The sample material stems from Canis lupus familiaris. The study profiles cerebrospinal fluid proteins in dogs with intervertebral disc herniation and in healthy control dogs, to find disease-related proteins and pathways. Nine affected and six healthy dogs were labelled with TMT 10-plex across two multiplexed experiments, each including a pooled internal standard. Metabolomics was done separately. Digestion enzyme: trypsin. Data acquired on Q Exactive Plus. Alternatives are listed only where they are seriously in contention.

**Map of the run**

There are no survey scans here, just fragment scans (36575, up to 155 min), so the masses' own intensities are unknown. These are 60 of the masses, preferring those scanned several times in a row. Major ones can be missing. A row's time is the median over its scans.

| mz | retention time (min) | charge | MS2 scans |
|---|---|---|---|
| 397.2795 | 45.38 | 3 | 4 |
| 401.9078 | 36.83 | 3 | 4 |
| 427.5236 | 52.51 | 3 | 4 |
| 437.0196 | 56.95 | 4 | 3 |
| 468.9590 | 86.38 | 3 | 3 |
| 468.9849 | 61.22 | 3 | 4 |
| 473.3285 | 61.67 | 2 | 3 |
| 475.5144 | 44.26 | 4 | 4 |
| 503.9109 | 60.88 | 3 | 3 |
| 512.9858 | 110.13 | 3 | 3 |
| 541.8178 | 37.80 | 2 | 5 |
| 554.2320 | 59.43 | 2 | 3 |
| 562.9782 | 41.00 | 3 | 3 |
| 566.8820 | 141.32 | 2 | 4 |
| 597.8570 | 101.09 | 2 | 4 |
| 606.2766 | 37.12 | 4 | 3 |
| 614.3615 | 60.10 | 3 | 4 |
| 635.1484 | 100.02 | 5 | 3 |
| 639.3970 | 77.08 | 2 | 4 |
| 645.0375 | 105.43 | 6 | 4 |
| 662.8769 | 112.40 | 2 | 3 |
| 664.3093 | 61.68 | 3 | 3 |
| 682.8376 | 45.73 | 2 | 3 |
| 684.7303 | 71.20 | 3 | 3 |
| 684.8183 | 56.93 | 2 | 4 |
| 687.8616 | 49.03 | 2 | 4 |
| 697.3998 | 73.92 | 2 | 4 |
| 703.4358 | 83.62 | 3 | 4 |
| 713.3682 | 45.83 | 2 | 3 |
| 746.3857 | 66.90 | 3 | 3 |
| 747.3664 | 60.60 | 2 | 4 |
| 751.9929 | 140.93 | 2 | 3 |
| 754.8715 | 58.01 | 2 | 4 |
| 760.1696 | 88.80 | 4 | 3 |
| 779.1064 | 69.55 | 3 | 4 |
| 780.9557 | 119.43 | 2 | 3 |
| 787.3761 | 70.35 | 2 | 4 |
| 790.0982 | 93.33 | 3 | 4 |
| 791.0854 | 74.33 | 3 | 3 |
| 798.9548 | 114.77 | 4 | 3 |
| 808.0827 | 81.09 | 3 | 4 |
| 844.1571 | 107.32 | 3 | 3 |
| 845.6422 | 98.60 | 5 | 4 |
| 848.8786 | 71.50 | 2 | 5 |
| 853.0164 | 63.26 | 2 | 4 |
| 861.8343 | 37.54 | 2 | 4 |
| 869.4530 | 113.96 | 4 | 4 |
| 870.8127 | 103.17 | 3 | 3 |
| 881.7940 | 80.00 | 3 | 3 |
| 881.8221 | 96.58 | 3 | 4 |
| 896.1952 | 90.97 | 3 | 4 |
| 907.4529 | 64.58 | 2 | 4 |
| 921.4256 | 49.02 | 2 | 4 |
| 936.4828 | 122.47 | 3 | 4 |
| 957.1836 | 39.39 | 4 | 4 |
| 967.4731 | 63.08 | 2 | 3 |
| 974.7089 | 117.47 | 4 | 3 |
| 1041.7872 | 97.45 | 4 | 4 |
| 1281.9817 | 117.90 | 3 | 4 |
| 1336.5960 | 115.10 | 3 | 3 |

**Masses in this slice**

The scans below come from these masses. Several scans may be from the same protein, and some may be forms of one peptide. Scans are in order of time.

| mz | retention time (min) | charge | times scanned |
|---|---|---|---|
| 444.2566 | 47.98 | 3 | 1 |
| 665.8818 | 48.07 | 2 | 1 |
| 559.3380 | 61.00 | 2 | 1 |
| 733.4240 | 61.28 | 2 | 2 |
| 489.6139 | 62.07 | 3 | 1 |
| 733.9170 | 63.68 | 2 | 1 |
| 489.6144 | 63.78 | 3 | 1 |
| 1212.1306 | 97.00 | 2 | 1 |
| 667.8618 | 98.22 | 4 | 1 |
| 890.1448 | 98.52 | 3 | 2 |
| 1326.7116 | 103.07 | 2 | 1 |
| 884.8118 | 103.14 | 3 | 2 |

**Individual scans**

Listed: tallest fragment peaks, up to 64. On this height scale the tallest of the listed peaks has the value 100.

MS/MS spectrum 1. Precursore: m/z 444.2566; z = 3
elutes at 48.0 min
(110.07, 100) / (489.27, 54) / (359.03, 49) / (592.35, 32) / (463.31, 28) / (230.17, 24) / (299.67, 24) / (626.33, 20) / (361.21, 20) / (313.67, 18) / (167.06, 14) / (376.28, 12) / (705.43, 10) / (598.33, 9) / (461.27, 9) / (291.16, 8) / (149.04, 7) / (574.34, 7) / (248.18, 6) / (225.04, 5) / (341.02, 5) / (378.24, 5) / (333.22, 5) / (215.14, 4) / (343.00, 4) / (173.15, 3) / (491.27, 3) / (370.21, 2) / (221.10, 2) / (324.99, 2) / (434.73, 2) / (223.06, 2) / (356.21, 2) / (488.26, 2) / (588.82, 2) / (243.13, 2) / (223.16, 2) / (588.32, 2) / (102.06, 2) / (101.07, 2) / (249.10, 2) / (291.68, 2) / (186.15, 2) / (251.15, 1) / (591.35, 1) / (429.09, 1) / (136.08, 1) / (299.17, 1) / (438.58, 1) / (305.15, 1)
Candidates: {"[TMT6plex]-MQHLESK[TMT6plex]": 0.99}
Protein: Alpha 1 antitrypsin (SERPINA1, A1ILJ0)
Fragment ions: 376.28 -> y1 | 463.31 -> y2 | 592.35 -> y3 | 705.43 -> y4 | 361.21 -> b1 | 489.27 -> b2 | 626.33 -> b3 | 313.67 -> b3 2+ | 370.21 -> b4 2+ | 434.73 -> b5 2+ | 223.16 -> y2-H2O 2+ | 574.34 -> y3-H2O | 305.15 -> b3-NH3 2+ | 333.22 -> a1 | 461.27 -> a2 | 598.33 -> a3 | 438.58 -> p-NH3 3+ | 215.14 -> int LE-CO | 243.13 -> int LE | 251.15 -> int HL | 101.07 -> Imm-Q | 102.06 -> Imm-E | 110.07 -> Imm-H | 230.17 -> intact tag

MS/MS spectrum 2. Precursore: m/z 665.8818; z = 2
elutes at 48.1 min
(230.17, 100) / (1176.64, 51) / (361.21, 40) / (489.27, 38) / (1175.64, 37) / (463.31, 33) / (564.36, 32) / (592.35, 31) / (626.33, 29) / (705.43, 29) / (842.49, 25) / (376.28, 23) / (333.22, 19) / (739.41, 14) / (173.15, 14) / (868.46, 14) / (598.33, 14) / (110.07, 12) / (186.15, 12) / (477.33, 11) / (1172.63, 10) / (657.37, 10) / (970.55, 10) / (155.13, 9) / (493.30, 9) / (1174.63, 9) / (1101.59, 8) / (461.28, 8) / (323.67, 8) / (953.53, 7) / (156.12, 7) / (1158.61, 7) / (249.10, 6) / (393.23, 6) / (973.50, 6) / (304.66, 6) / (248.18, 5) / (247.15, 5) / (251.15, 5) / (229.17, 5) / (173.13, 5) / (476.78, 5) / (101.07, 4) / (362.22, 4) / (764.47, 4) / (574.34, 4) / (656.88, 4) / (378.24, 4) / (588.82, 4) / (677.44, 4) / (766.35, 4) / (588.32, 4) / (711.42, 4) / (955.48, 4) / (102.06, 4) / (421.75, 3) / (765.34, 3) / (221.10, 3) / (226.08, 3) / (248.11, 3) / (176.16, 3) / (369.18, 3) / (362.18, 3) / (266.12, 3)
The same neutral mass as scan 1, at another charge and at about the same time. The peaks in common include scan 1's b1, b2, b3, y1, y2, y3 and y4.
Candidates: {"[TMT6plex]-MQHLESK[TMT6plex]": 0.99}
Protein: Alpha 1 antitrypsin (SERPINA1, A1ILJ0)
Fragment ions: 376.28 -> y1 | 463.31 -> y2 | 592.35 -> y3 | 705.43 -> y4 | 842.49 -> y5 | 421.75 -> y5 2+ | 970.55 -> y6 | 361.21 -> b1 | 489.27 -> b2 | 626.33 -> b3 | 739.41 -> b4 | 868.46 -> b5 | 955.48 -> b6 | 574.34 -> y3-H2O | 953.53 -> y6-NH3 | 476.78 -> y6-H2O 2+ | 333.22 -> a1 | 461.28 -> a2 | 598.33 -> a3 | 711.42 -> a4 | 656.88 -> p-H2O 2+ | 657.37 -> p-NH3 2+ | 251.15 -> int HL | 266.12 -> int QH | 101.07 -> Imm-Q | 102.06 -> Imm-E | 110.07 -> Imm-H | 230.17 -> intact tag

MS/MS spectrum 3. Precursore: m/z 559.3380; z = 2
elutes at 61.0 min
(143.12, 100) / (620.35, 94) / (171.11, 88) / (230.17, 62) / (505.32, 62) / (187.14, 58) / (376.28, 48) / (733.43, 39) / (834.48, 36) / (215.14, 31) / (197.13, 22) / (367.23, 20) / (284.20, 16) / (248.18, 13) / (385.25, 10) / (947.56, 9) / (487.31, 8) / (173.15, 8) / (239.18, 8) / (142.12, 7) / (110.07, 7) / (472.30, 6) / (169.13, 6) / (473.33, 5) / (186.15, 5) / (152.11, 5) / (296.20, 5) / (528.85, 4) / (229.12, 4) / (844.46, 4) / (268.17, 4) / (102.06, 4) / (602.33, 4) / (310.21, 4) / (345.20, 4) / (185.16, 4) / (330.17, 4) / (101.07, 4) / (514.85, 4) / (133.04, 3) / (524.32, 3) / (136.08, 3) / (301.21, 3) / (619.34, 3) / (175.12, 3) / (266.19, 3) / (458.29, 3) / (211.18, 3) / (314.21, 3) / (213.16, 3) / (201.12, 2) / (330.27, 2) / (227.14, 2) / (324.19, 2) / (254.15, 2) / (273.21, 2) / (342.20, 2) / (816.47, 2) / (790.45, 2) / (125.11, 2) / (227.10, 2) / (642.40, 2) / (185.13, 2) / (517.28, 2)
Candidates: {"AVLTIDEK[TMT6plex]": 0.99}
Protein: Alpha 1 antitrypsin (SERPINA1, A1ILJ0)
Fragment ions: 376.28 -> y1 | 505.32 -> y2 | 620.35 -> y3 | 733.43 -> y4 | 834.48 -> y5 | 947.56 -> y6 | 171.11 -> b2 | 284.20 -> b3 | 385.25 -> b4 | 487.31 -> y2-H2O | 602.33 -> y3-H2O | 816.47 -> y5-H2O | 266.19 -> b3-H2O | 367.23 -> b4-H2O | 143.12 -> a2 | 185.16 -> int VL-CO | 187.14 -> int LT-CO | 197.13 -> int LT-H2O | 201.12 -> int ID-CO | 213.16 -> int VL | 215.14 -> int LT | 229.12 -> int ID | 296.20 -> int VLT-H2O | 314.21 -> int VLT | 330.17 -> int TID | 102.06 -> Imm-E | 230.17 -> intact tag

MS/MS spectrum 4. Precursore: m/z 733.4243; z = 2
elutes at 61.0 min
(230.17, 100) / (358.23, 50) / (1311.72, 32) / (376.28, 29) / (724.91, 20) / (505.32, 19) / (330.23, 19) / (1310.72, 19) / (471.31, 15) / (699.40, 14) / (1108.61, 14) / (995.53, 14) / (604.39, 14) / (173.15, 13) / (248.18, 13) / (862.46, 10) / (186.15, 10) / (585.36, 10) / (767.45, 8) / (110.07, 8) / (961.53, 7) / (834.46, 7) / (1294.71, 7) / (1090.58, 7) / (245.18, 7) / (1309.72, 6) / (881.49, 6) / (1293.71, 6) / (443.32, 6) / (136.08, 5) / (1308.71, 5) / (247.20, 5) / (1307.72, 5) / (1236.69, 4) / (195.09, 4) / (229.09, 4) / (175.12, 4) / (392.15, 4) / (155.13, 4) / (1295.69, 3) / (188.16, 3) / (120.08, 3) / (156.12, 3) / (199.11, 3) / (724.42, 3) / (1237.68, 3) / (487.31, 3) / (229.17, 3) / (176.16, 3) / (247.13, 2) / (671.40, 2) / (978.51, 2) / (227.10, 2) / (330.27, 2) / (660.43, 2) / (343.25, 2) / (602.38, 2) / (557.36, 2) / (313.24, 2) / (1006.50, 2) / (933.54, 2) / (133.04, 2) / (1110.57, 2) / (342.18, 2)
Candidates: {"[TMT6plex]-QINNYVEK[TMT6plex]": 0.99}
Protein: Alpha 1 antitrypsin (SERPINA1, A1ILJ0)
Fragment ions: 376.28 -> y1 | 505.32 -> y2 | 604.39 -> y3 | 767.45 -> y4 | 881.49 -> y5 | 995.53 -> y6 | 1108.61 -> y7 | 358.23 -> b1 | 471.31 -> b2 | 585.36 -> b3 | 699.40 -> b4 | 862.46 -> b5 | 961.53 -> b6 | 1090.58 -> b7 | 487.31 -> y2-H2O | 978.51 -> y6-NH3 | 330.23 -> a1 | 443.32 -> a2 | 557.36 -> a3 | 671.40 -> a4 | 834.46 -> a5 | 933.54 -> a6 | 724.42 -> p-H2O 2+ | 724.91 -> p-NH3 2+ | 229.09 -> int NN | 342.18 -> int INN | 392.15 -> int NNY | 136.08 -> Imm-Y | 230.17 -> intact tag

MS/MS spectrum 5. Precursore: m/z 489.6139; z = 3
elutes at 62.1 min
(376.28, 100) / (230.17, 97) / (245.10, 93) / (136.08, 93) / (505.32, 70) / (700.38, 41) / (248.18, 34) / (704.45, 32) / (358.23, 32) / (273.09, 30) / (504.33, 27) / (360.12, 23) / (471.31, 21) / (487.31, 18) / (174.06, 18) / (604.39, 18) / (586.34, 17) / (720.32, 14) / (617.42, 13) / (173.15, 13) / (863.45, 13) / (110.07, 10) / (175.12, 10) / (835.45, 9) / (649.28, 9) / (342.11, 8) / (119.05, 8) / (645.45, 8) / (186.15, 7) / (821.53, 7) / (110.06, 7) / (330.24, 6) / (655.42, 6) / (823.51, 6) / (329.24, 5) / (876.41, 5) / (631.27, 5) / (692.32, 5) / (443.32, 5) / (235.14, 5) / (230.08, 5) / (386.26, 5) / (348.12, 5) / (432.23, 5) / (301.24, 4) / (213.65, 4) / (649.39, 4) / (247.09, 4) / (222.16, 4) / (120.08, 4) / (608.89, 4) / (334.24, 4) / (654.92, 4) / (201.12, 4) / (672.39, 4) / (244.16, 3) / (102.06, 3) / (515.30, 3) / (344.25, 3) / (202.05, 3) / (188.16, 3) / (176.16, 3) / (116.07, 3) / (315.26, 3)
Compared with scan 4, the neutral mass is about 0.99 Da heavier. Recurring here: scan 4's b1, b2, y1, y2 and y3. Shifted by that mass: that scan's b3 to 586.34, b4 to 700.38, b5 to 863.45.
Candidates: {"[TMT6plex]-QIN[Deamidated]NYVEK[TMT6plex]": 0.98}
Protein: Alpha 1 antitrypsin (SERPINA1, A1ILJ0)
Fragment ions: 376.28 -> y1 | 505.32 -> y2 | 604.39 -> y3 | 358.23 -> b1 | 471.31 -> b2 | 586.34 -> b3 | 700.38 -> b4 | 863.45 -> b5 | 487.31 -> y2-H2O | 244.16 -> y2-H2O 2+ | 330.24 -> a1 | 443.32 -> a2 | 672.39 -> a4 | 835.45 -> a5 | 102.06 -> Imm-E | 136.08 -> Imm-Y | 230.17 -> intact tag

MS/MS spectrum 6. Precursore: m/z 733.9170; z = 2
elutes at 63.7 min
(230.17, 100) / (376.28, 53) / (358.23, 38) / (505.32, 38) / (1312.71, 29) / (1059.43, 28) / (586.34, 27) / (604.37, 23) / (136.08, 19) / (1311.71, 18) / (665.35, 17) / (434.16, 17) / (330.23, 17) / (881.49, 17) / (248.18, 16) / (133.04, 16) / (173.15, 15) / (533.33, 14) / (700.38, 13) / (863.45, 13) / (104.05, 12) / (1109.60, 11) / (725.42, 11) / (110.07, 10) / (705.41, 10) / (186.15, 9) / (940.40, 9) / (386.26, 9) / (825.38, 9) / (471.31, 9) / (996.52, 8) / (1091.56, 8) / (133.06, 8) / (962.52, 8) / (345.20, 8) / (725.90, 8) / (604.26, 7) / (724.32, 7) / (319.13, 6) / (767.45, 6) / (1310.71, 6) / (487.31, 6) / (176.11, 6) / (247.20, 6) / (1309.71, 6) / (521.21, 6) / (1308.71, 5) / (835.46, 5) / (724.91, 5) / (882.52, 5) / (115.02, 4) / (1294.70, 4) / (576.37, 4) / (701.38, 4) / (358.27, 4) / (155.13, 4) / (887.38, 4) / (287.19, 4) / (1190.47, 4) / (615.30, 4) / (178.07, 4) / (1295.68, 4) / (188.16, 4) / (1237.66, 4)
Same neutral mass as scan 5, in a different charge state, but 2 min later. Recurring here: scan 5's b1, b2, b3, b4, b5, y1 and y2.
Candidates: {"[TMT6plex]-QIN[Deamidated]NYVEK[TMT6plex]": 0.99}
Protein: Alpha 1 antitrypsin (SERPINA1, A1ILJ0)
Fragment ions: 376.28 -> y1 | 505.32 -> y2 | 767.45 -> y4 | 881.49 -> y5 | 996.52 -> y6 | 1109.60 -> y7 | 358.23 -> b1 | 471.31 -> b2 | 586.34 -> b3 | 700.38 -> b4 | 863.45 -> b5 | 962.52 -> b6 | 1091.56 -> b7 | 358.27 -> y1-H2O | 487.31 -> y2-H2O | 330.23 -> a1 | 724.91 -> p-H2O 2+ | 136.08 -> Imm-Y | 230.17 -> intact tag

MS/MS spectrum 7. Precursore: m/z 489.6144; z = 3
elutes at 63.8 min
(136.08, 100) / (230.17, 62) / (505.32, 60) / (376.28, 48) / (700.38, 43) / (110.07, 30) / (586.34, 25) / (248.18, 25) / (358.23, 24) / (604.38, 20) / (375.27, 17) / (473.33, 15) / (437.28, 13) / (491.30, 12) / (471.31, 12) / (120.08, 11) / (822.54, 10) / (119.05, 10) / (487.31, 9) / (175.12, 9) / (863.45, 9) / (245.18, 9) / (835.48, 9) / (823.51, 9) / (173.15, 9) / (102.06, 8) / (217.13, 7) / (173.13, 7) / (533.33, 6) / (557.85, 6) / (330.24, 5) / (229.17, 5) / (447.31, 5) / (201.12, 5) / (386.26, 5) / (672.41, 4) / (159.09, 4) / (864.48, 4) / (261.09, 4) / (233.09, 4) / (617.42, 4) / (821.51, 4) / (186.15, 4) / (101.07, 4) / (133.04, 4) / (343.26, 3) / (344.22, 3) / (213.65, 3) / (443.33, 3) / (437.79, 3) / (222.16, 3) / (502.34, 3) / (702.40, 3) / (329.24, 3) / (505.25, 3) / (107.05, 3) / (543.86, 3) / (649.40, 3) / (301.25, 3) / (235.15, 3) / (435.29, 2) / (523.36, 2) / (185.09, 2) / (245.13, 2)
Same precursor as scan 5, but 2 min later. Shared peaks include scan 5's b1, b2, b3, b4, b5, y1, y2 and y3.
Candidates: {"[TMT6plex]-QIN[Deamidated]NYVEK[TMT6plex]": 0.98}
Protein: Alpha 1 antitrypsin (SERPINA1, A1ILJ0)
Fragment ions: 376.28 -> y1 | 505.32 -> y2 | 604.38 -> y3 | 358.23 -> b1 | 471.31 -> b2 | 586.34 -> b3 | 700.38 -> b4 | 863.45 -> b5 | 487.31 -> y2-H2O | 101.07 -> Imm-Q | 102.06 -> Imm-E | 136.08 -> Imm-Y | 230.17 -> intact tag

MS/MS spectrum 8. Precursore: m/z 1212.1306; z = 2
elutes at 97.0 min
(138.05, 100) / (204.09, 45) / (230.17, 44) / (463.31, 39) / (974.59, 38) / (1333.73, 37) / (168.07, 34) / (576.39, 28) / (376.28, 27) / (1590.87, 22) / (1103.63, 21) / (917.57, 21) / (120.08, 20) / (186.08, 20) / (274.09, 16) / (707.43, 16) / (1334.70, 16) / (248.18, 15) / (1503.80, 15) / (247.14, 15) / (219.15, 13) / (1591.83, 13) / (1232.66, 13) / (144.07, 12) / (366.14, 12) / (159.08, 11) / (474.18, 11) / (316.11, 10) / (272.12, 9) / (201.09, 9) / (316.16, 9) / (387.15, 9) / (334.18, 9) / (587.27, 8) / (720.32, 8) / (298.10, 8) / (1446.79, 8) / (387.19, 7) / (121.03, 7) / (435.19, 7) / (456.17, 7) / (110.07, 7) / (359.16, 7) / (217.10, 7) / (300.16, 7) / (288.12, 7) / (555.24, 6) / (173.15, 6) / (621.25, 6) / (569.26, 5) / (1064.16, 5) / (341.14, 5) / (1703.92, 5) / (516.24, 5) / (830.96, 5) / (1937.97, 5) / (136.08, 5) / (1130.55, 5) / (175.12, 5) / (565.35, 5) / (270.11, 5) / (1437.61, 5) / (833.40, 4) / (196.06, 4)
Candidates: {"VFSAEADLSGITEEGPLMLSK[TMT6plex]": 0.99}
Protein: Alpha 1 antitrypsin (SERPINA1, A1ILJ0)
Fragment ions: 376.28 -> y1 | 463.31 -> y2 | 576.39 -> y3 | 707.43 -> y4 | 917.57 -> y6 | 974.59 -> y7 | 1103.63 -> y8 | 1333.73 -> y10 | 1590.87 -> y13 | 247.14 -> b2 | 334.18 -> b3 | 720.32 -> b7 | 833.40 -> b8 | 316.16 -> b3-H2O | 219.15 -> a2 | 159.08 -> int SA | 201.09 -> int AE | 270.11 -> int SAE-H2O | 272.12 -> int AEA | 288.12 -> int SAE | 298.10 -> int EAD-H2O | 300.16 -> int ADL | 316.11 -> int EAD | 359.16 -> int SAEA | 387.15 -> int AEAD | 435.19 -> int FSAE | 120.08 -> Imm-F | 230.17 -> intact tag

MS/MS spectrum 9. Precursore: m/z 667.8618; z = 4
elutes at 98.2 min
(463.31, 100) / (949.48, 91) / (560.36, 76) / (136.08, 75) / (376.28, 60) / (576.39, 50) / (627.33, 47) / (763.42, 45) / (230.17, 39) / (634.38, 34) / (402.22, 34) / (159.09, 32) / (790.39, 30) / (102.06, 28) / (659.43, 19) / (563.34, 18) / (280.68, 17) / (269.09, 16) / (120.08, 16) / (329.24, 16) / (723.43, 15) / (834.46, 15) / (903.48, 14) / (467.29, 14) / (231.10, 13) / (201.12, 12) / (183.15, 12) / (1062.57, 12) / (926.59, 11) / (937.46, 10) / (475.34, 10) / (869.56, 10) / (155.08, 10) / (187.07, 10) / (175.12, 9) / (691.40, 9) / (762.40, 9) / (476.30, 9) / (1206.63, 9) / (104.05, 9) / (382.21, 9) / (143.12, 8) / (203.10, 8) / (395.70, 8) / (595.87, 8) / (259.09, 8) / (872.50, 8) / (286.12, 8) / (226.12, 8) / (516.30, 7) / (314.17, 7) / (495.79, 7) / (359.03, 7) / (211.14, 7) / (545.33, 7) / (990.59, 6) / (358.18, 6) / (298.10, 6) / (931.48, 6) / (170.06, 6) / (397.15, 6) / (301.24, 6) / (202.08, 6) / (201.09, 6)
Against scan 8, the neutral mass is about 245.17 Da heavier. Shared peaks include that scan's y1, y2 and y3.
Candidates: {"[TMT6plex]-VFSAEADLSGITEEGPLM[Oxidation]LSK[TMT6plex]": 0.99}
Protein: Alpha 1 antitrypsin (SERPINA1, A1ILJ0)
Fragment ions: 376.28 -> y1 | 463.31 -> y2 | 576.39 -> y3 | 723.43 -> y4 | 467.29 -> y6 2+ | 990.59 -> y7 | 495.79 -> y7 2+ | 329.24 -> b1 | 476.30 -> b2 | 563.34 -> b3 | 634.38 -> b4 | 763.42 -> b5 | 834.46 -> b6 | 949.48 -> b7 | 1062.57 -> b8 | 1206.63 -> b10 | 659.43 -> y4-CH4SO | 869.56 -> y6-CH4SO | 926.59 -> y7-CH4SO | 545.33 -> b3-H2O | 931.48 -> b7-H2O | 301.24 -> a1 | 155.08 -> int GP | 183.15 -> int PL-CO | 187.07 -> int AD | 201.09 -> int AE | 201.12 -> int LS | 203.10 -> int TE-CO | 211.14 -> int PL | 231.10 -> int TE | 259.09 -> int EE | 358.18 -> int PLM[Oxidation] | 102.06 -> Imm-E | 104.05 -> Imm-M | 120.08 -> Imm-F | 230.17 -> intact tag
Probable second peptide in the scan: [TMT6plex]-GDPQYLLDSNSWIEEMPSK[TMT6plex]/4 at m/z 667.59, with 402.22 -> b2 | 560.36 -> y3 | 627.33 -> b4 | 691.40 -> y4 | 790.39 -> b5 | 903.48 -> b6

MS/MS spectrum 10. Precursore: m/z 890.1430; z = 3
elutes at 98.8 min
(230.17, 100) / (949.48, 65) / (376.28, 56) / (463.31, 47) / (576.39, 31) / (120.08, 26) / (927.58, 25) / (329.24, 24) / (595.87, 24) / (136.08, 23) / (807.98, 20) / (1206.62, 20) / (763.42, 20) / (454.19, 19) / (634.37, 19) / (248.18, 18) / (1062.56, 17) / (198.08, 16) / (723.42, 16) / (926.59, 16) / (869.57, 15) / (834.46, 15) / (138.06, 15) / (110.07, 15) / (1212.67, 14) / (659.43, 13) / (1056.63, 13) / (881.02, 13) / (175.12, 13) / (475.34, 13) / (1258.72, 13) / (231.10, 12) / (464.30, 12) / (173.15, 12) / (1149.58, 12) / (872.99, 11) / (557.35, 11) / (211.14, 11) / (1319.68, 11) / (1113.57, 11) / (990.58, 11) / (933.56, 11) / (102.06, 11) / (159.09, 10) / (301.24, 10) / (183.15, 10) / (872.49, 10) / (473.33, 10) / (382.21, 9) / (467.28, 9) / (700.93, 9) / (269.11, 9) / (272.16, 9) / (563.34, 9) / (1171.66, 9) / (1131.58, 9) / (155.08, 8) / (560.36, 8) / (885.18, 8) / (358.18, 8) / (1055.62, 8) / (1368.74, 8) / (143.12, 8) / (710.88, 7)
The same neutral mass as scan 9, at another charge. Shared peaks include scan 9's b8, b10, y1, y2, y3, y4, y6 2+ and y7.
Candidates: {"[TMT6plex]-VFSAEADLSGITEEGPLM[Oxidation]LSK[TMT6plex]": 0.99}
Protein: Alpha 1 antitrypsin (SERPINA1, A1ILJ0)
Fragment ions: 376.28 -> y1 | 463.31 -> y2 | 576.39 -> y3 | 723.42 -> y4 | 933.56 -> y6 | 467.28 -> y6 2+ | 990.58 -> y7 | 329.24 -> b1 | 563.34 -> b3 | 634.37 -> b4 | 763.42 -> b5 | 834.46 -> b6 | 949.48 -> b7 | 1062.56 -> b8 | 1206.62 -> b10 | 659.43 -> y4-CH4SO | 869.57 -> y6-CH4SO | 926.59 -> y7-CH4SO | 1131.58 -> b9-H2O | 301.24 -> a1 | 155.08 -> int GP | 183.15 -> int PL-CO | 211.14 -> int PL | 231.10 -> int TE | 272.16 -> int GIT | 358.18 -> int PLM[Oxidation] | 102.06 -> Imm-E | 120.08 -> Imm-F | 230.17 -> intact tag

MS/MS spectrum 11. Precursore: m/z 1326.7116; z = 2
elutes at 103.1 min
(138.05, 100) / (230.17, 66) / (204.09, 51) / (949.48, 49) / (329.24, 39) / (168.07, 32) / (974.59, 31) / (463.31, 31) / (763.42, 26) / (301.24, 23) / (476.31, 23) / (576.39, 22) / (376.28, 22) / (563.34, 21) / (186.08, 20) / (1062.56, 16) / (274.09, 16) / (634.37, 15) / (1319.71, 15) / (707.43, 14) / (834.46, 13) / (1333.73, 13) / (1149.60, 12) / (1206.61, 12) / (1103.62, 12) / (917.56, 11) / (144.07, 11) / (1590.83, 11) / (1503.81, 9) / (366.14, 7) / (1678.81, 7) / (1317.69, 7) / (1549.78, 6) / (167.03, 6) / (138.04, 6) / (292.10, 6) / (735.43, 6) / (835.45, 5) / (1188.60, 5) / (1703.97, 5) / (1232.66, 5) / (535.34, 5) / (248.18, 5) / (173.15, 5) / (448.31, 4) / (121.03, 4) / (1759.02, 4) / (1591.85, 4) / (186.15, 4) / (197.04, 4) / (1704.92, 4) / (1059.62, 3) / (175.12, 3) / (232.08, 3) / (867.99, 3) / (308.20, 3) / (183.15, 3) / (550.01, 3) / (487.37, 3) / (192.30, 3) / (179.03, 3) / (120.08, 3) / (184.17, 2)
Against scan 8, this peptide measures about 229.16 Da heavier. The peaks in common include scan 8's y1, y2, y3, y4, y6, y7, y8 and y10. Moved by the same mass: scan 8's b2 to 476.31, b3 to 563.34, b7 to 949.48, b8 to 1062.56.
Candidates: {"[TMT6plex]-VFSAEADLSGITEEGPLMLSK[TMT6plex]": 0.99}
Protein: Alpha 1 antitrypsin (SERPINA1, A1ILJ0)
Fragment ions: 376.28 -> y1 | 463.31 -> y2 | 576.39 -> y3 | 707.43 -> y4 | 917.56 -> y6 | 974.59 -> y7 | 1103.62 -> y8 | 1232.66 -> y9 | 1333.73 -> y10 | 1503.81 -> y12 | 1703.97 -> y14 | 329.24 -> b1 | 476.31 -> b2 | 563.34 -> b3 | 634.37 -> b4 | 763.42 -> b5 | 834.46 -> b6 | 949.48 -> b7 | 1062.56 -> b8 | 1149.60 -> b9 | 1206.61 -> b10 | 1319.71 -> b11 | 1549.78 -> b13 | 1678.81 -> b14 | 1188.60 -> b10-H2O | 301.24 -> a1 | 448.31 -> a2 | 535.34 -> a3 | 735.43 -> a5 | 1317.69 -> p-H2O 2+ | 120.08 -> Imm-F | 230.17 -> intact tag

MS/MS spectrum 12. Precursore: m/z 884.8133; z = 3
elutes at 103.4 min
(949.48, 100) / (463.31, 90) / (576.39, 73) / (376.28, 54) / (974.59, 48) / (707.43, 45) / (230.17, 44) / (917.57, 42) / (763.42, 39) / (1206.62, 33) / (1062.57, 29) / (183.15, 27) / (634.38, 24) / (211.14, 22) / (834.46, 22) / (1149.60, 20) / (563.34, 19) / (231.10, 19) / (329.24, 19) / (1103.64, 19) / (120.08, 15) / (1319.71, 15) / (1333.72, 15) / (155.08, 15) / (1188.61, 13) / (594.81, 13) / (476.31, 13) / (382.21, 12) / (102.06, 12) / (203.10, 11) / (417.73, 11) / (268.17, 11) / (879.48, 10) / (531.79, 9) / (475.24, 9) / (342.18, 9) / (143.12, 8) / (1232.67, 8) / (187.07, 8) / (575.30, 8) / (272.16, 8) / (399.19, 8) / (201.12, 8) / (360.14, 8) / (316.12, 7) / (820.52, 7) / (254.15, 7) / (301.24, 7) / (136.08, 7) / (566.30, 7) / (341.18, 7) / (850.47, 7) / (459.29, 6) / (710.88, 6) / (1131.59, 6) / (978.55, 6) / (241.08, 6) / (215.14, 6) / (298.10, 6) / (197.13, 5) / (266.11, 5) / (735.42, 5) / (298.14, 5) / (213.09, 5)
The same neutral mass as scan 11, in a different charge state and at about the same time. Shared peaks include that scan's y2, y3, y4, y6, y7, y8, y9 and y10.
Candidates: {"[TMT6plex]-VFSAEADLSGITEEGPLMLSK[TMT6plex]": 0.99}
Protein: Alpha 1 antitrypsin (SERPINA1, A1ILJ0)
Fragment ions: 376.28 -> y1 | 463.31 -> y2 | 576.39 -> y3 | 707.43 -> y4 | 820.52 -> y5 | 917.57 -> y6 | 459.29 -> y6 2+ | 974.59 -> y7 | 1103.64 -> y8 | 1232.67 -> y9 | 1333.72 -> y10 | 329.24 -> b1 | 476.31 -> b2 | 563.34 -> b3 | 634.38 -> b4 | 763.42 -> b5 | 834.46 -> b6 | 949.48 -> b7 | 1062.57 -> b8 | 1149.60 -> b9 | 1206.62 -> b10 | 1319.71 -> b11 | 1131.59 -> b9-H2O | 1188.61 -> b10-H2O | 301.24 -> a1 | 735.42 -> a5 | 155.08 -> int GP | 183.15 -> int PL-CO | 187.07 -> int AD | 197.13 -> int IT-H2O | 201.12 -> int LS | 203.10 -> int TE-CO | 211.14 -> int PL | 213.09 -> int TE-H2O | 215.14 -> int IT | 231.10 -> int TE | 254.15 -> int GIT-H2O | 268.17 -> int GPL | 272.16 -> int GIT | 298.10 -> int EAD-H2O | 316.12 -> int EAD | 342.18 -> int PLM | 360.14 -> int TEE | 102.06 -> Imm-E | 120.08 -> Imm-F | 230.17 -> intact tag

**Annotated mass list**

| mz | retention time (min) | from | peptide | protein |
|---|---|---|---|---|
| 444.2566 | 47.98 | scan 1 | [TMT6plex]-MQHLESK[TMT6plex] | SERPINA1 |
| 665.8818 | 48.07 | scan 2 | [TMT6plex]-MQHLESK[TMT6plex] | SERPINA1 |
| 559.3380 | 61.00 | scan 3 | AVLTIDEK[TMT6plex] | SERPINA1 |
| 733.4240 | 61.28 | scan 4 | [TMT6plex]-QINNYVEK[TMT6plex] | SERPINA1 |
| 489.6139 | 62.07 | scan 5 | [TMT6plex]-QIN[Deamidated]NYVEK[TMT6plex] | SERPINA1 |
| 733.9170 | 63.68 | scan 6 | [TMT6plex]-QIN[Deamidated]NYVEK[TMT6plex] | SERPINA1 |
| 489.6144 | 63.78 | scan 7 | [TMT6plex]-QIN[Deamidated]NYVEK[TMT6plex] | SERPINA1 |
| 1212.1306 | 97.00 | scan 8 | VFSAEADLSGITEEGPLMLSK[TMT6plex] | SERPINA1 |
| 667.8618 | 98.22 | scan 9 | [TMT6plex]-VFSAEADLSGITEEGPLM[Oxidation]LSK[TMT6plex] | SERPINA1 |
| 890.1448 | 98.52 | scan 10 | [TMT6plex]-VFSAEADLSGITEEGPLM[Oxidation]LSK[TMT6plex] | SERPINA1 |
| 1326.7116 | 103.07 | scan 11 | [TMT6plex]-VFSAEADLSGITEEGPLMLSK[TMT6plex] | SERPINA1 |
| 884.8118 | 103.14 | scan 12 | [TMT6plex]-VFSAEADLSGITEEGPLMLSK[TMT6plex] | SERPINA1 |

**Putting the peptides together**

- Scans 1, 2, 3, 4, 5, 6, 7, 8, 9, 10, 11 and 12: 4 peptides of Alpha 1 antitrypsin (SERPINA1, A1ILJ0). These scans cover residues 177-184, 281-287, 332-352 and 357-364 of its 415 residues.